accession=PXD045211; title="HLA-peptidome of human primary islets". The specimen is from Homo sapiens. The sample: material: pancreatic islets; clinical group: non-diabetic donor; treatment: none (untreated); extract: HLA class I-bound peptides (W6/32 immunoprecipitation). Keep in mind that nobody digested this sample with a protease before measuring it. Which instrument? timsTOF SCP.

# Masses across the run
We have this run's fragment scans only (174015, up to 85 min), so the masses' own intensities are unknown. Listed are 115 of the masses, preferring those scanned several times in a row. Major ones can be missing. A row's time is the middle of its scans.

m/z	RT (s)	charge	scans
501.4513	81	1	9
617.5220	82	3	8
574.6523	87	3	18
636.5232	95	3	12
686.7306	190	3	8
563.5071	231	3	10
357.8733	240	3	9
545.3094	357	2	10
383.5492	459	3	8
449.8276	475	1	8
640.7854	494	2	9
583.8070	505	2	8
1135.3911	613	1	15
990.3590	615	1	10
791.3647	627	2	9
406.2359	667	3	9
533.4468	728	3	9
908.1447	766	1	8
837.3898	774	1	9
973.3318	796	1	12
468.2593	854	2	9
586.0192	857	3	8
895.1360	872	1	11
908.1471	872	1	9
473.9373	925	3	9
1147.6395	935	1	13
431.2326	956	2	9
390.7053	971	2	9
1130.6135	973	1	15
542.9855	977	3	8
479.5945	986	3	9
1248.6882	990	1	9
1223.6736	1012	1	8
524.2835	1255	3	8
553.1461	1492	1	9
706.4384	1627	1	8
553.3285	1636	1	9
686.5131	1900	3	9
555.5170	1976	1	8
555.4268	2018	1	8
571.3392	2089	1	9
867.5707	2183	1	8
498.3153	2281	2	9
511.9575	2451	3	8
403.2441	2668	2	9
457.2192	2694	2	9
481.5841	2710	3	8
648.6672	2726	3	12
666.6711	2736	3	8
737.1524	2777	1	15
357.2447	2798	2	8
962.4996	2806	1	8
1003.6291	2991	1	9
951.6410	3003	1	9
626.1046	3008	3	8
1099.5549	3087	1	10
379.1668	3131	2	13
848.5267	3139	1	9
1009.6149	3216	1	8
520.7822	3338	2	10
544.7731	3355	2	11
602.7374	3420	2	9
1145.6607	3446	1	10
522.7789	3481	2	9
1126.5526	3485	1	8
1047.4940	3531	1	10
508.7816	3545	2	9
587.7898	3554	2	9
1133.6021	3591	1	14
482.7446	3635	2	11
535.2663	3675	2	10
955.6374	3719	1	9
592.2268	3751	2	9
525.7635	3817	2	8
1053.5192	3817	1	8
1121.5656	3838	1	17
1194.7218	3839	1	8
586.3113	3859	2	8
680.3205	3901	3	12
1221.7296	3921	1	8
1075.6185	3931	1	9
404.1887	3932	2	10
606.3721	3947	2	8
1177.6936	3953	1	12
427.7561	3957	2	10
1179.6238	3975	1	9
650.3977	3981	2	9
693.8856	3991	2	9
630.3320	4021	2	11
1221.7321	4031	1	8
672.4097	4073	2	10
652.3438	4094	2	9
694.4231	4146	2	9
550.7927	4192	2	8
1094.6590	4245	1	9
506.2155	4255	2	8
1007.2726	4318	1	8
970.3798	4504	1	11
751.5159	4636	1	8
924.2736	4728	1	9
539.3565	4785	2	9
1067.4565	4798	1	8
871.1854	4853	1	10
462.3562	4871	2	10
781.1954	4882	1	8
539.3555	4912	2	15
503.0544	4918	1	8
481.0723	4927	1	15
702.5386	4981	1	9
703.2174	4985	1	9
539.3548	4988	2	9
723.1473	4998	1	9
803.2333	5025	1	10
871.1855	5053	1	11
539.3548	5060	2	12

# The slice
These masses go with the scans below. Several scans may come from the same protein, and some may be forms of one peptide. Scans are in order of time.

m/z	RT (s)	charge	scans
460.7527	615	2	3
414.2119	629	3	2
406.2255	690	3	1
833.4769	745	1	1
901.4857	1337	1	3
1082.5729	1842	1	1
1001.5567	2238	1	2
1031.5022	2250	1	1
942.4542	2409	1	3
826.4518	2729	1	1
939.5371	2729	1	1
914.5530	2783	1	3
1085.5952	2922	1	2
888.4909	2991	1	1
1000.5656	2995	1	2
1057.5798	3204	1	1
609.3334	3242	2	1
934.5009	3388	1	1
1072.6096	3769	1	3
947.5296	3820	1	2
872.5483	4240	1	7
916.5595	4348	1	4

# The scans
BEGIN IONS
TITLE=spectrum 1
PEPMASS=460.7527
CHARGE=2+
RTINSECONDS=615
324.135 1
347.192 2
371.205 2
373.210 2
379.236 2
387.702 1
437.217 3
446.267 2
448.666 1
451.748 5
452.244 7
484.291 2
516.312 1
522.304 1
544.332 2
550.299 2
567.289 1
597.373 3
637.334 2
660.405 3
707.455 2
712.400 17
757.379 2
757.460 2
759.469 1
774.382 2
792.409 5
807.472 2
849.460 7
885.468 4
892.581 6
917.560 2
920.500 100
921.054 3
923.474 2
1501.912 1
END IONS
What each peak is:
371.21: y3 +SHK
484.29: y4 +L
597.37: y5 +I
712.40: y6 +D
849.46: y7 +H
324.14: b3 +AHD
437.22: b4 +I
550.30: b5 +L
637.33: b6 +S
774.38: b7 +H
387.70: b7++
522.30: a5
451.75: p-H2O++
452.24: p-NH3++
920.50: p
Candidate sequences:
  AHDILSHK: 0.99

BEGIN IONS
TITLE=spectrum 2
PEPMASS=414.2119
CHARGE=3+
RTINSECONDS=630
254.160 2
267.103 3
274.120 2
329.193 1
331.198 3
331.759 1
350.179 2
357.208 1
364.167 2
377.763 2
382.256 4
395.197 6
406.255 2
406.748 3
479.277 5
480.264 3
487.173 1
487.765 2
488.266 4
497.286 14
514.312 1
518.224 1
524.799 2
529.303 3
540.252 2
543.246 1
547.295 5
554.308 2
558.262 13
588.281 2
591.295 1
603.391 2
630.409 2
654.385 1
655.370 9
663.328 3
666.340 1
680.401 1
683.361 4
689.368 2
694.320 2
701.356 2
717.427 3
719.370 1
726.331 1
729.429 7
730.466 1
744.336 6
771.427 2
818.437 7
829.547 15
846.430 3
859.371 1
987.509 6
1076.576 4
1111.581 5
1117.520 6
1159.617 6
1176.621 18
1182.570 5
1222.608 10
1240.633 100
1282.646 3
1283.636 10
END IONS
What each peak is:
267.10: y2 +TM(+15.99)
395.20: y3 +K
558.26: y4 +Y
744.34: y5 +W
859.37: y6 +D
254.16: b2 +RP
382.26: b3 +K
497.29: b4 +D
683.36: b5 +W
846.43: b6 +Y
487.77: b7++ +K
331.20: y3-CH4SO
540.25: y4-H2O
726.33: y5-H2O
364.17: y5-NH3++
479.28: b4-H2O
480.26: b4-NH3
666.34: b5-NH3
655.37: a5
818.44: a6
1240.63: p
Candidate sequences:
  RPKDWYKTM(+15.99): 0.99

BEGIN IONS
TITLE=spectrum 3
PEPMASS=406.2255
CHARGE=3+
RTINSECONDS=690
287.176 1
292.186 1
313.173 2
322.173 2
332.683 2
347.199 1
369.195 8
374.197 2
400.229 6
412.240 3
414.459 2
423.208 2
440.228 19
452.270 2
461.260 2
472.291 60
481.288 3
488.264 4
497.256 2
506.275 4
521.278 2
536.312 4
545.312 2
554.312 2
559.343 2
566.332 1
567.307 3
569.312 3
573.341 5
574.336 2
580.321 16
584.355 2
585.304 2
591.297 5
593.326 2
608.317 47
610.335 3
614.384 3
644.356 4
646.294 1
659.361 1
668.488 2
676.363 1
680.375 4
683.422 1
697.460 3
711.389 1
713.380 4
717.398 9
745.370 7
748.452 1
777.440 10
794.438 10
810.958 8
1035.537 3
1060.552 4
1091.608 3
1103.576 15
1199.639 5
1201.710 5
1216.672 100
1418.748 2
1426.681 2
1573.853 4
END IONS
What each peak is:
472.29: y4
680.38: y6 +AH
777.44: y7 +P
1060.55: y10 +PDA
369.20: b3 +RPD
440.23: b4 +A
608.32: b6 +PA
745.37: b7 +H
423.21: b4-NH3
591.30: b6-NH3
580.32: a6
400.23: p-H2O+++
1216.67: p
Candidate sequences:
  RPDAPAHPRSL: 0.99

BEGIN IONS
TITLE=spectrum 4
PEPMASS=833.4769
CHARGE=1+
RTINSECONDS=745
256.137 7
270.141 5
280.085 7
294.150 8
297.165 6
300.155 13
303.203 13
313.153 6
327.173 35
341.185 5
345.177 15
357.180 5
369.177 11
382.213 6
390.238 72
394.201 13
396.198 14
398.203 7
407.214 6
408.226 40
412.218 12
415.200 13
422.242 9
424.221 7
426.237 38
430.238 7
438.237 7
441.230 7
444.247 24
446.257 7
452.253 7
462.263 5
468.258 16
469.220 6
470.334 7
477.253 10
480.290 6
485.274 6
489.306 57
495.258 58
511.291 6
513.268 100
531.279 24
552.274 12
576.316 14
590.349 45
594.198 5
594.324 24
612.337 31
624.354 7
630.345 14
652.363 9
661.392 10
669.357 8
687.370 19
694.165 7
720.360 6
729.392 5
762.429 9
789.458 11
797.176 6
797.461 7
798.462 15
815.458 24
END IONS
What each peak is:
303.20: y3 +VGK
390.24: y4 +S
489.31: y5 +V
590.35: y6 +T
661.39: y7 +A
762.43: y8 +T
345.18: b4
444.25: b5 +V
531.28: b6 +S
630.35: b7 +V
687.37: b8 +G
327.17: b4-H2O
426.24: b5-H2O
513.27: b6-H2O
612.34: b7-H2O
669.36: b8-H2O
815.46: p-H2O
Candidate sequences:
  ATATVSVGK: 0.99

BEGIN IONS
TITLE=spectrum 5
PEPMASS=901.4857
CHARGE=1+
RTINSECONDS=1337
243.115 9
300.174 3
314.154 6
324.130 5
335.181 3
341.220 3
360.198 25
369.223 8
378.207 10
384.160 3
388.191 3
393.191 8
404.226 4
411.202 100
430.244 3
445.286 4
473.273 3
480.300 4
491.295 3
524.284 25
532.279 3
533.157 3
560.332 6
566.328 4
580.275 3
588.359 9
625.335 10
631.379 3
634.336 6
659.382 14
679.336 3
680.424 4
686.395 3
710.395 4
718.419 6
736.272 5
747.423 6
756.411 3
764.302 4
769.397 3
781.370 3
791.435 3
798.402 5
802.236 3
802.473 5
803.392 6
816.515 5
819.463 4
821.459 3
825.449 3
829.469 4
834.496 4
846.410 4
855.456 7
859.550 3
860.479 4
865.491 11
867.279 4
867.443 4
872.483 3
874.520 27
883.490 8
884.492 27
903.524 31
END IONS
What each peak is:
243.12: y2 +SH
314.15: y3 +A
411.20: y4 +P
524.28: y5 +L
625.34: y6 +T
378.21: b3 +LYT
491.30: b4 +L
588.36: b5 +P
659.38: b6 +A
393.19: y4-H2O
473.27: b4-H2O
883.49: p-H2O
369.22: LPAS internal
Candidate sequences:
  LYTLPASH: 0.99

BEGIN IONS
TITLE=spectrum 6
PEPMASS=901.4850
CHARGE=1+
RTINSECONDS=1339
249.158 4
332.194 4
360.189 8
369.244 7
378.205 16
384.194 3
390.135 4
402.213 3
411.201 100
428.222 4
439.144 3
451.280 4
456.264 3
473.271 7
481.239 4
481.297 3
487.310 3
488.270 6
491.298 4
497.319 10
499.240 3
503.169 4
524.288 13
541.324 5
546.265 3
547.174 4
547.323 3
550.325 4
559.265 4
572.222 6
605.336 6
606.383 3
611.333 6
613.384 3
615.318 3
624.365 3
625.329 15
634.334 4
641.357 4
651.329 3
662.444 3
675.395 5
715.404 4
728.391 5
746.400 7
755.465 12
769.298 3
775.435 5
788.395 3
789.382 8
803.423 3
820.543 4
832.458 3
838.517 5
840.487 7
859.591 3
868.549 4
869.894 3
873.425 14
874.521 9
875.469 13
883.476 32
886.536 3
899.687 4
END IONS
The same precursor as scan 5 and at about the same time. The peaks in common include scan 5's b3, b4, y4, y5 and y6.
What each peak is:
411.20: y4
524.29: y5 +L
625.33: y6 +T
788.40: y7 +Y
378.21: b3 +LYT
491.30: b4 +L
746.40: b7 +PAS
473.27: b4-H2O
641.36: b6-H2O
728.39: b7-H2O
249.16: a2
883.48: p-H2O
Candidate sequences:
  LYTLPASH: 0.99

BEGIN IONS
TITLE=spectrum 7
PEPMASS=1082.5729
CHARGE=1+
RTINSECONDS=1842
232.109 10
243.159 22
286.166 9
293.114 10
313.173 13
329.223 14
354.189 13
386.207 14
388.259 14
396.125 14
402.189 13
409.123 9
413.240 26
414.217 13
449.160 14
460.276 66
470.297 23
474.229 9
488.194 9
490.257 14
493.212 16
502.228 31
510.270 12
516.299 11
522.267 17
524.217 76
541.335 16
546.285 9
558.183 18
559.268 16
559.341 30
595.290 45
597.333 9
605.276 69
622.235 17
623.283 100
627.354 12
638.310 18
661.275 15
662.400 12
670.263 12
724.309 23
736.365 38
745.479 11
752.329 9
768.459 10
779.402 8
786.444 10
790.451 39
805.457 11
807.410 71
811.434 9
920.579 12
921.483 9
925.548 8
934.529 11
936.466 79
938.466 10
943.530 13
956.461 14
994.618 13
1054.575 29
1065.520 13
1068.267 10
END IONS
What each peak is:
460.28: y4
559.34: y5 +V
790.45: y7 +CK
293.11: b2 +YE
396.13: b3 +C
524.22: b4 +K
623.28: b5 +V
736.37: b6 +I
807.41: b7 +A
936.47: b8 +E
541.34: y5-H2O
605.28: b5-H2O
595.29: a5
779.40: a7
1065.52: p-NH3
232.11: CK internal
413.24: VIAE internal
Candidate sequences:
  YECKVIAEK: 0.99

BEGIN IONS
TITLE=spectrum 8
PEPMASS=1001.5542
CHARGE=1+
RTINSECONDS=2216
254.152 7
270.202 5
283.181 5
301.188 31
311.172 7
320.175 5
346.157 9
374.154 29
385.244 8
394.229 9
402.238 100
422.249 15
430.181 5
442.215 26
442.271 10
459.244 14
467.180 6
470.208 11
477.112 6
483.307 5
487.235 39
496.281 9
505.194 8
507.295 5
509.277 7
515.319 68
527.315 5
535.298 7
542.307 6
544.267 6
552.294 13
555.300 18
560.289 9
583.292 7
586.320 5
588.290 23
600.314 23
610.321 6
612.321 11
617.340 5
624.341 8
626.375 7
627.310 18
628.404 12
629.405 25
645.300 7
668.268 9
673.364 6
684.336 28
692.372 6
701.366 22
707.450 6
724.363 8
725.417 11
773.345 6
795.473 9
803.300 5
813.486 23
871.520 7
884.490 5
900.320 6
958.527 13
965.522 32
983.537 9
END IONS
What each peak is:
301.19: y3 +GPK
402.24: y4 +T
515.32: y5 +L
628.40: y6 +L
813.49: y8 +AN
374.15: b4
487.24: b5 +L
600.31: b6 +L
701.37: b7 +T
283.18: y3-H2O
725.42: y7-NH3
795.47: y8-H2O
470.21: b5-NH3
583.29: b6-NH3
684.34: b7-NH3
346.16: a4
459.24: a5
673.36: a7
983.54: p-H2O
385.24: LLTG internal
442.27: NLLT internal
Candidate sequences:
  GMANLLTGPK: 0.99

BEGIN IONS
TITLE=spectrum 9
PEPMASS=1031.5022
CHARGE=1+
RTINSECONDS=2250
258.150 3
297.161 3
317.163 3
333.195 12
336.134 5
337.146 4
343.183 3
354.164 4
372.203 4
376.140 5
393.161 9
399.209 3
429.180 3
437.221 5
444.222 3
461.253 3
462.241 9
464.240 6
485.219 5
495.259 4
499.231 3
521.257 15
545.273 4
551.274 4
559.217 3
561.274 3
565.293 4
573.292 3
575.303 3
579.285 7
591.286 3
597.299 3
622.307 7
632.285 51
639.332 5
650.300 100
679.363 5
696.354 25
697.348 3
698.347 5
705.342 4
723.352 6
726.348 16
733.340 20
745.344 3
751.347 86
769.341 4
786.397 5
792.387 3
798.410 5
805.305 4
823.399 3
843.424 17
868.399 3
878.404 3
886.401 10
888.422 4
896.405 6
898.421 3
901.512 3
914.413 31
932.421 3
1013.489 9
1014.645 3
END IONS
What each peak is:
639.33: y5
696.35: y6 +G
843.42: y7 +F
336.13: b3 +GMF
393.16: b4 +G
521.26: b5 +K
650.30: b6 +E
751.35: b7 +T
914.41: b8 +Y
622.31: y5-NH3
632.29: b6-H2O
733.34: b7-H2O
896.41: b8-H2O
723.35: a7
1013.49: p-H2O
258.15: KE internal
333.20: FGK internal
462.24: FGKE internal
464.24: MFGK internal
697.35: y6 isotope
Candidate sequences:
  GMFGKETYV: 0.99

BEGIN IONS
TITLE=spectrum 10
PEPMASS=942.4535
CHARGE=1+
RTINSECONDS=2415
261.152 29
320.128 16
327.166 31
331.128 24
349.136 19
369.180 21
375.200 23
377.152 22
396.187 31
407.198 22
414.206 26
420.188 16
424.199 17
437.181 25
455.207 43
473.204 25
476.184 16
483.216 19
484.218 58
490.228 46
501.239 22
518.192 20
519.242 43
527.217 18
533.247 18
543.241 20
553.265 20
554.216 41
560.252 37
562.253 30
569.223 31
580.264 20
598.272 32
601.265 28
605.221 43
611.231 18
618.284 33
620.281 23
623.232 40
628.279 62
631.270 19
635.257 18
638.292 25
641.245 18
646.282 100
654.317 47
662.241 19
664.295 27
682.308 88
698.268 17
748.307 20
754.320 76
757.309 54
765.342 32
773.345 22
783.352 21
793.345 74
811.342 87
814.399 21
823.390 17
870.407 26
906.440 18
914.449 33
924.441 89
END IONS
What each peak is:
261.15: y2 +EL
424.20: y3 +Y
598.27: y5 +SS
519.24: b6
682.31: b7 +Y
811.34: b8 +E
580.26: y5-H2O
754.32: y7-H2O
327.17: b4-H2O
414.21: b5-H2O
501.24: b6-H2O
664.30: b7-H2O
793.35: b8-H2O
654.32: a7
783.35: a8
924.44: p-H2O
349.14: SSSS internal
Candidate sequences:
  GLSSSSYEL: 0.99

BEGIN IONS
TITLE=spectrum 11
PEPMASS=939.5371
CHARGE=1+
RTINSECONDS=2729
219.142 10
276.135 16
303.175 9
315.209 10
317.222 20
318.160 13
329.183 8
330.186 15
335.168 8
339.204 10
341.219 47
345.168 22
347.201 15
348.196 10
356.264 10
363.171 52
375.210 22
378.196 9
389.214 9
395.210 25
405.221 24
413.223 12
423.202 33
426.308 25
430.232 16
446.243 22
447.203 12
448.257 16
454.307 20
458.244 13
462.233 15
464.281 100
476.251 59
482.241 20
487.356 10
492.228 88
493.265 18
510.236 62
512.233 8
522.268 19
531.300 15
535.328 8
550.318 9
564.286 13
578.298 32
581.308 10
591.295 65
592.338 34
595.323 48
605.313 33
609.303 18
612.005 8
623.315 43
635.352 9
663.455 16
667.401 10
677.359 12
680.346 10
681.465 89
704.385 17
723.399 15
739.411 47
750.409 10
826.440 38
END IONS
What each peak is:
317.22: y3 +VAK
464.28: y4 +F
535.33: y5 +A
592.34: y6 +G
739.41: y7 +F
826.44: y8 +S
348.20: b3 +ISF
405.22: b4 +G
476.25: b5 +A
623.32: b6 +F
458.24: b5-H2O
605.31: b6-H2O
704.39: b7-H2O
448.26: a5
595.32: a6
276.14: FGA internal
363.17: SFGA internal
389.21: AFVA internal
423.20: FGAF internal
Candidate sequences:
  ISFGAFVAK: 0.95

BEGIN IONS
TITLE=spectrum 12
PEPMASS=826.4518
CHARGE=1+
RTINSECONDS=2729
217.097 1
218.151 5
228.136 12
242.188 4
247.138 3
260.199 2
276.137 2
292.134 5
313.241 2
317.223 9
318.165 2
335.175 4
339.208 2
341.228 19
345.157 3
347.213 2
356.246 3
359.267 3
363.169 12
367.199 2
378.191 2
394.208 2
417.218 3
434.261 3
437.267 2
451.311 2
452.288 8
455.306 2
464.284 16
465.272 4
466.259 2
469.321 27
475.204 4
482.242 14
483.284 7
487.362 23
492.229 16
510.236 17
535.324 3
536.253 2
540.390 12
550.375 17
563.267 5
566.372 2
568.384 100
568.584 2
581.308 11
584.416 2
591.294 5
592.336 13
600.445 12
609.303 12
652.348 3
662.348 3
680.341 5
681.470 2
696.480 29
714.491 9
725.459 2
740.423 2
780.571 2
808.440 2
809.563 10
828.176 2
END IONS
Compared with scan 11, this peptide measures about 113.09 Da lighter. Recurring here: that scan's y3, y4, y5 and y6. Shifted by that mass: that scan's b4 to 292.13 (b3 here), b5 to 363.17 (b4 here), b6 to 510.24 (b5 here).
What each peak is:
218.15: y2 +AK
317.22: y3 +V
464.28: y4 +F
535.32: y5 +A
592.34: y6 +G
292.13: b3 +SFG
363.17: b4 +A
510.24: b5 +F
609.30: b6 +V
680.34: b7 +A
345.16: b4-H2O
492.23: b5-H2O
591.29: b6-H2O
662.35: b7-H2O
335.18: a4
482.24: a5
581.31: a6
652.35: a7
808.44: p-H2O
276.14: FGA internal
Candidate sequences:
  SFGAFVAK: 0.99

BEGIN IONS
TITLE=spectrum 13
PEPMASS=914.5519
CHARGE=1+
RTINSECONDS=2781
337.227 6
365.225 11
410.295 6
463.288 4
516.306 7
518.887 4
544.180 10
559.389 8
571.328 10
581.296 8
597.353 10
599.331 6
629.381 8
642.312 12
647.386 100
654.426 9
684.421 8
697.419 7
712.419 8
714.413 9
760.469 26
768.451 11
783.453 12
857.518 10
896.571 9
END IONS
What each peak is:
647.39: y6
760.47: y7 +L
857.52: y8 +P
365.23: b4
599.33: b6 +PH
712.42: b7 +L
783.45: b8 +A
337.23: a4
571.33: a6
684.42: a7
Candidate sequences:
  GPLPPHLAL: 0.99

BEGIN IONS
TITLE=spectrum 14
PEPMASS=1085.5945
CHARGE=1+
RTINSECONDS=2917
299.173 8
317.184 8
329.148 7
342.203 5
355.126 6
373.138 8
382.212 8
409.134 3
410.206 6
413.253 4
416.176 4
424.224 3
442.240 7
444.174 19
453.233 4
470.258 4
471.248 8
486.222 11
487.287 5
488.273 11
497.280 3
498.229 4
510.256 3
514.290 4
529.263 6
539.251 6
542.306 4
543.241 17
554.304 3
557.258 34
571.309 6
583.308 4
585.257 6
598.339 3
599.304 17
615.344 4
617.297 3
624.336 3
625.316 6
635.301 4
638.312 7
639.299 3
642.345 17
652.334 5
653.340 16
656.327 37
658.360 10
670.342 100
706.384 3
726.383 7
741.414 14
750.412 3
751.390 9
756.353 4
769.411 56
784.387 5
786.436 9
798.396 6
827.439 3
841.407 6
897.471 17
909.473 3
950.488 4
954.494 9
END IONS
What each peak is:
317.18: y3 +QGL
487.29: y5 +AV
615.34: y6 +Q
342.20: b3 +ILD
471.25: b4 +E
599.30: b5 +Q
670.34: b6 +A
769.41: b7 +V
897.47: b8 +Q
954.49: b9 +G
299.17: y3-H2O
470.26: y5-NH3
726.38: y7-H2O
841.41: y8-H2O
652.33: b6-H2O
751.39: b7-H2O
571.31: a5
642.35: a6
741.41: a7
329.15: EQA internal
355.13: DEQ-H2O internal
373.14: DEQ internal
444.17: DEQA internal
486.22: LDEQ internal
Candidate sequences:
  ILDEQAVQGL: 0.99

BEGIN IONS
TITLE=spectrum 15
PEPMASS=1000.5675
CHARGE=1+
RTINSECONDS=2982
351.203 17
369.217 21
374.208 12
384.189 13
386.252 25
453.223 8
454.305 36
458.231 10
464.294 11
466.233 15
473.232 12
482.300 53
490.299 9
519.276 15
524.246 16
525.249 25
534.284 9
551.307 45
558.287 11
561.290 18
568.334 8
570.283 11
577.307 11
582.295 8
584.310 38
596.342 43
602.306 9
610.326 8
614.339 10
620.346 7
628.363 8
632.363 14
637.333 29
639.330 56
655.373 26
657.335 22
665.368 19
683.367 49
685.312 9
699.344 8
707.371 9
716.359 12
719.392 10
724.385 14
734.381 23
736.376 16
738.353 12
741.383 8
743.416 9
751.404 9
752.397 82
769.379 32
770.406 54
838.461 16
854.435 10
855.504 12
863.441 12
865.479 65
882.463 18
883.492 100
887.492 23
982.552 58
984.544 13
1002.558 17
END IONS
What each peak is:
519.28: y5
632.36: y6 +L
719.39: y7 +S
887.49: y9 +PA
369.22: b4
482.30: b5 +L
596.34: b6 +N
683.37: b7 +S
770.41: b8 +S
883.49: b9 +I
614.34: y6-H2O
464.29: b5-H2O
665.37: b7-H2O
752.40: b8-H2O
865.48: b9-H2O
454.31: a5
655.37: a7
855.50: a9
982.55: p-H2O
570.28: PASLNS internal
Candidate sequences:
  LPASLNSSIV: 0.99

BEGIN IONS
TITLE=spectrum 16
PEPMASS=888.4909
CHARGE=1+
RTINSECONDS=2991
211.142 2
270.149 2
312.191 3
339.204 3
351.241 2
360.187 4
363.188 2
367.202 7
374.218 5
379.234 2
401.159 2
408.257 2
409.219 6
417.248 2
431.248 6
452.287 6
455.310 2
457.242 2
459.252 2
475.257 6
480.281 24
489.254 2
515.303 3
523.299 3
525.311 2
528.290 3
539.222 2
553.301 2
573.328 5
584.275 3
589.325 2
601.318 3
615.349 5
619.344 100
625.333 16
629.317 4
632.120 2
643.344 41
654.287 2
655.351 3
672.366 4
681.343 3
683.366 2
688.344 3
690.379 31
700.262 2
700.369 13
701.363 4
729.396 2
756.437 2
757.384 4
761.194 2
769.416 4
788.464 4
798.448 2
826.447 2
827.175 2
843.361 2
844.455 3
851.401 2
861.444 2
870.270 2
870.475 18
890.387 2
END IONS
What each peak is:
619.34: y6
690.38: y7 +A
270.15: b3 +TPA
367.20: b4 +P
480.28: b5 +L
643.34: b6 +Y
700.37: b7 +G
757.38: b8 +G
625.33: b6-H2O
339.20: a4
452.29: a5
615.35: a6
672.37: a7
729.40: a8
870.48: p-H2O
211.14: PL internal
379.23: PAPL internal
701.36: b7 isotope
Candidate sequences:
  TPAPLYGGL: 0.99

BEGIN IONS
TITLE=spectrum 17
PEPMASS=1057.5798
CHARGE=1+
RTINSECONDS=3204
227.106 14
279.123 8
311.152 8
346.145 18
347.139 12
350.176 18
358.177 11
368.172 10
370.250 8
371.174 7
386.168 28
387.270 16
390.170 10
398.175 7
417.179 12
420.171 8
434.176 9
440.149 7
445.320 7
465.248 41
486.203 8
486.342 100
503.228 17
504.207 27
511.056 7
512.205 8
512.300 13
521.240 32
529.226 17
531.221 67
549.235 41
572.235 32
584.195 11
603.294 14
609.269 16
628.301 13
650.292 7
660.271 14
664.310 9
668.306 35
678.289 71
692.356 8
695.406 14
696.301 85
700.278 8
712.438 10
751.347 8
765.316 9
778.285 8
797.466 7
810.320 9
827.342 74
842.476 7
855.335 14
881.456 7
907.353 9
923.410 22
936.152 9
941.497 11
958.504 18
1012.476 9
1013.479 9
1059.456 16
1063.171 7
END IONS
What each peak is:
387.27: y3 +RIV
486.34: y4 +V
712.44: y6 +PE
346.15: b3 +(-17.03)-QAY
572.24: b5 +PE
695.41: y6-NH3
Candidate sequences:
  (-17.03)-QAYPEVRIV: 0.90

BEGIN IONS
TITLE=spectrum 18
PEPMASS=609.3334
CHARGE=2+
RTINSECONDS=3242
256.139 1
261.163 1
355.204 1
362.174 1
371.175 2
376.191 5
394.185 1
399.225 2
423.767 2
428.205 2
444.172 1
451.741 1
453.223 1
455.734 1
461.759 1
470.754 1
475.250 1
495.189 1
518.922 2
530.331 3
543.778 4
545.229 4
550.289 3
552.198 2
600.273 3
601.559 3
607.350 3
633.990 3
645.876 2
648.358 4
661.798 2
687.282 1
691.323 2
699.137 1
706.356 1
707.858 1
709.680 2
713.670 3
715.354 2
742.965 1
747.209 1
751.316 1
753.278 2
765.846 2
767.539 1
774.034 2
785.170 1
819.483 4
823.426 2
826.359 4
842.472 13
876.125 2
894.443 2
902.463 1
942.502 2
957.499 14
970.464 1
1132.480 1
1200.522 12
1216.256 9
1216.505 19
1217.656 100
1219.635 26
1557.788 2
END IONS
What each peak is:
530.33: y4
842.47: y7 +PNT
957.50: y8 +D
261.16: b2 +FL
376.19: b3 +D
543.78: b9++
399.23: y3-H2O
470.75: y8-NH3++
1217.66: p
Candidate sequences:
  FLDPNTLERL: 0.80

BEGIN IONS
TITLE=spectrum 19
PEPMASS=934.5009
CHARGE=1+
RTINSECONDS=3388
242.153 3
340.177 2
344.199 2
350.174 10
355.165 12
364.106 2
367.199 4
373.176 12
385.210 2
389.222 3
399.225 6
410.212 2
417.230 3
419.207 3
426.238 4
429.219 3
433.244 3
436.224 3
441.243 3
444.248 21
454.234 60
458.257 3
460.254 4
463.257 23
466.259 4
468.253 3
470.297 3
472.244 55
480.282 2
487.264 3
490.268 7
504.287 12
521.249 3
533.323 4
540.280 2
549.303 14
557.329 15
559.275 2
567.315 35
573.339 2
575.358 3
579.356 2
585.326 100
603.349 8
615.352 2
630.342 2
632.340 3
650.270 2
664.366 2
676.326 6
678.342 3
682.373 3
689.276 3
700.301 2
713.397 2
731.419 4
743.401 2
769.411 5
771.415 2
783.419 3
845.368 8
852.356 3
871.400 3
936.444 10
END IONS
What each peak is:
350.17: y3 +PSF
463.26: y4 +L
373.18: b4
472.24: b5 +V
585.33: b6 +L
682.37: b7 +P
769.41: b8 +S
355.17: b4-H2O
454.23: b5-H2O
567.32: b6-H2O
664.37: b7-H2O
444.25: a5
557.33: a6
385.21: PTSV internal
Candidate sequences:
  SPTSVLPSF: 0.95

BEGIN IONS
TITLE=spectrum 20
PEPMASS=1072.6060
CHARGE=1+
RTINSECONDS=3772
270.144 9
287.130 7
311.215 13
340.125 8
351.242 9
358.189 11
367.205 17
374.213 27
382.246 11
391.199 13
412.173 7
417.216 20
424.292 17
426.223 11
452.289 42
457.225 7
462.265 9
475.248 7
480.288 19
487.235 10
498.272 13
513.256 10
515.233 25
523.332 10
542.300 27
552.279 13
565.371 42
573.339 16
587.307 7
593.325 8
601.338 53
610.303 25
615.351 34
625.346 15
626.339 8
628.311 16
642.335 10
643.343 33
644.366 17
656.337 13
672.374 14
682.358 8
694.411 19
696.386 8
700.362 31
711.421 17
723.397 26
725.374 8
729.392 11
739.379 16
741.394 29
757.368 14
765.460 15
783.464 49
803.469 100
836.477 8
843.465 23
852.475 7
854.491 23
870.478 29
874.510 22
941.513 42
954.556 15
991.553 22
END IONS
Against scan 16, this peptide measures about 184.12 Da heavier. Recurring here: scan 16's b3, b4, b5, b6, b7 and b8. Moved by the same mass: that scan's y6 to 803.47 (y8 here), y7 to 874.51 (y9 here).
What each peak is:
593.33: y6
803.47: y8 +PL
874.51: y9 +A
270.14: b3 +TPA
367.21: b4 +P
480.29: b5 +L
643.34: b6 +Y
700.36: b7 +G
757.37: b8 +G
870.48: b9 +L
941.51: b10 +A
462.27: b5-H2O
625.35: b6-H2O
682.36: b7-H2O
739.38: b8-H2O
852.48: b9-H2O
452.29: a5
615.35: a6
672.37: a7
729.39: a8
374.21: PLY internal
391.20: LYGG internal
542.30: PAPLY internal
601.34: PLYGGL internal
626.34: b6-H2O isotope
Candidate sequences:
  TPAPLYGGLAL: 0.99

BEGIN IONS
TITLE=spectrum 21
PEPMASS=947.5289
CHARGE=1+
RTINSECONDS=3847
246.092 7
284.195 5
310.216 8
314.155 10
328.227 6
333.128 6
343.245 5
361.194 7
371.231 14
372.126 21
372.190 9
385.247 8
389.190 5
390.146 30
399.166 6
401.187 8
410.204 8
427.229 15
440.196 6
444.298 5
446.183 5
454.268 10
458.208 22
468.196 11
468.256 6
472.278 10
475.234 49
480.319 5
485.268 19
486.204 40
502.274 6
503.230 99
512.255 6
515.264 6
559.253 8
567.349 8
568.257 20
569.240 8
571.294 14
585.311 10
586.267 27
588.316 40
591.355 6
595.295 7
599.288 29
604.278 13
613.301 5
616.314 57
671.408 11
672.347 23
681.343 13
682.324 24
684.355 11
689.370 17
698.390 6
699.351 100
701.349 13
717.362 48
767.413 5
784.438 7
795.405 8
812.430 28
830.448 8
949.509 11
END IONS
What each peak is:
246.09: b2 +NM
333.13: b3 +S
390.15: b4 +G
503.23: b5 +L
616.31: b6 +I
717.36: b7 +T
830.45: b8 +I
486.20: b5-NH3
599.29: b6-NH3
699.35: b7-H2O
812.43: b8-H2O
475.23: a5
588.32: a6
689.37: a7
284.20: GLI internal
310.22: LIT-H2O internal
328.23: LIT internal
371.23: SGLI internal
385.25: GLIT internal
389.19: MSGL internal
Candidate sequences:
  NMSGLITIV: 0.99

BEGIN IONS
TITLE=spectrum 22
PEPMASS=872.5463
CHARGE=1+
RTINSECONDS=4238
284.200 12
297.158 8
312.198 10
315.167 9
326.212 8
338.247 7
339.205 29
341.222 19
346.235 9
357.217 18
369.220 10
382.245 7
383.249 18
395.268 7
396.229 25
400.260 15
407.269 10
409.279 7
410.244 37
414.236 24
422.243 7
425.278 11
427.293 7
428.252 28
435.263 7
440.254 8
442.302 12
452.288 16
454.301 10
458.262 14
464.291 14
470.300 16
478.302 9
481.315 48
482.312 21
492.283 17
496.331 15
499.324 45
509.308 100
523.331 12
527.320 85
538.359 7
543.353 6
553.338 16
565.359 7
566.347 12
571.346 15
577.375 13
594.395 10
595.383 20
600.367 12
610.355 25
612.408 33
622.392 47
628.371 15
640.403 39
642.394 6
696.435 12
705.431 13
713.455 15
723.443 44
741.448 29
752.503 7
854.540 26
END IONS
What each peak is:
346.24: y3 +LTI
284.20: b3 +GLL
341.22: b4 +G
428.25: b5 +S
527.32: b6 +V
640.40: b7 +L
741.45: b8 +T
427.29: y4-H2O
571.35: y6-H2O
410.24: b5-H2O
509.31: b6-H2O
622.39: b7-H2O
723.44: b8-H2O
400.26: a5
499.32: a6
612.41: a7
713.46: a8
854.54: p-H2O
357.22: LGSV internal
Candidate sequences:
  GLLGSVLTI: 0.85
  AVGISVTLL: 0.05
  VLLGSGLTI: 0.05
Different peptides fit this precursor.

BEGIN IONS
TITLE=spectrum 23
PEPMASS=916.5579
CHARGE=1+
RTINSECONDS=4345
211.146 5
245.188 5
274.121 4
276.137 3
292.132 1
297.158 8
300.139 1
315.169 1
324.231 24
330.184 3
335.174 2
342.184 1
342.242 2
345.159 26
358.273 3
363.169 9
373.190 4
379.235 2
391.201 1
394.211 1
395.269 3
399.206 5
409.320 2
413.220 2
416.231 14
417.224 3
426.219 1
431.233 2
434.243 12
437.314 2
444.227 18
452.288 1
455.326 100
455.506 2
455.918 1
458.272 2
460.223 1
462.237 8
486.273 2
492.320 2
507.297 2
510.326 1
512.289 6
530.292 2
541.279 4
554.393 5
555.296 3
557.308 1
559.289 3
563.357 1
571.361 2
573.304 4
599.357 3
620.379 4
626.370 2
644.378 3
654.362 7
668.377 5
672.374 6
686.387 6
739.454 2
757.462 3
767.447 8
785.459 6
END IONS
What each peak is:
245.19: y2 +LI
358.27: y3 +L
455.33: y4 +P
554.39: y5 +V
276.14: b3 +AGF
363.17: b4 +S
462.24: b5 +V
559.29: b6 +P
672.37: b7 +L
785.46: b8 +L
437.31: y4-H2O
345.16: b4-H2O
444.23: b5-H2O
541.28: b6-H2O
654.36: b7-H2O
767.45: b8-H2O
335.17: a4
434.24: a5
644.38: a7
757.46: a8
211.15: PL internal
274.12: GFS-H2O internal
292.13: GFS internal
324.23: PLL internal
391.20: GFSV internal
431.23: FSVP internal
Candidate sequences:
  AGFSVPLLI: 0.98

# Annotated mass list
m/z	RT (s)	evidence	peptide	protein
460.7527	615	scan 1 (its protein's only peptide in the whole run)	AHDILSHK	CLN3 (rests on one peptide)
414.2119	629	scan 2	RPKDWYKTM(+15.99)	SORBS2
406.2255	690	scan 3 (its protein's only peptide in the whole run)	RPDAPAHPRSL	CFC1B (or a close relative) (rests on one peptide)
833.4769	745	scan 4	ATATVSVGK	EPPK1
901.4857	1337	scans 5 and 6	LYTLPASH	TSC2
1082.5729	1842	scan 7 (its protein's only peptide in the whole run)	YECKVIAEK	INSIG2 (rests on one peptide)
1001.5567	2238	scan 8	GMANLLTGPK	VAT1
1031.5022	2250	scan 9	GMFGKETYV	EPPK1
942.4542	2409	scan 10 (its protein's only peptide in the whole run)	GLSSSSYEL	SEC16B (rests on one peptide)
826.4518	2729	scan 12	SFGAFVAK	MCL1
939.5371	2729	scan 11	ISFGAFVAK	MCL1
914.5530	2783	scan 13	GPLPPHLAL	DHX9
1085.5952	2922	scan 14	ILDEQAVQGL	EPPK1
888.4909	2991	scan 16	TPAPLYGGL	DUOXA2
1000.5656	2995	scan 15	LPASLNSSIV	SORBS2
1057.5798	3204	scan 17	(-17.03)-QAYPEVRIV	DHX9
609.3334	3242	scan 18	FLDPNTLERL (uncertain)	EPPK1, if the peptide is right
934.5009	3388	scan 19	SPTSVLPSF	TSC2
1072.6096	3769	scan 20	TPAPLYGGLAL	DUOXA2
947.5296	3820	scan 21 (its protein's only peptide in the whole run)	NMSGLITIV	SARAF (rests on one peptide)
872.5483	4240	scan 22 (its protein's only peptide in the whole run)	GLLGSVLTI	NRIP1 (rests on one peptide)
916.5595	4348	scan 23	AGFSVPLLI	DUOXA2

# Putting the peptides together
- Scans 2 and 15: 2 peptides of Sorbin and SH3 domain-containing protein 2 (SORBS2, O94875). These scans cover residues 15-24 and 93-101 of its 1100 residues.
- Scans 4, 9 and 14: 3 peptides of Epiplakin (EPPK1, P58107). These scans cover residues 252-261, 494-502 and 1632-1640 of its 5088 residues. Scan 18 may belong here too.
- Scans 5, 6 and 19: 2 peptides of Tuberin (TSC2, P49815). These scans cover residues 315-323 and 575-582 of its 1807 residues.
- Scans 11 and 12: 2 peptides of Induced myeloid leukemia cell differentiation protein Mcl-1 (MCL1, Q07820). These scans cover residues 268-276 of its 350 residues.
- Scans 13 and 17: 2 peptides of ATP-dependent RNA helicase A (DHX9, Q08211). These scans cover residues 111-119 and 532-540 of its 1270 residues.
- Scans 16, 20 and 23: 3 peptides of Dual oxidase maturation factor 2 (DUOXA2, Q1HG44). These scans cover residues 18-26 and 200-210 of its 320 residues.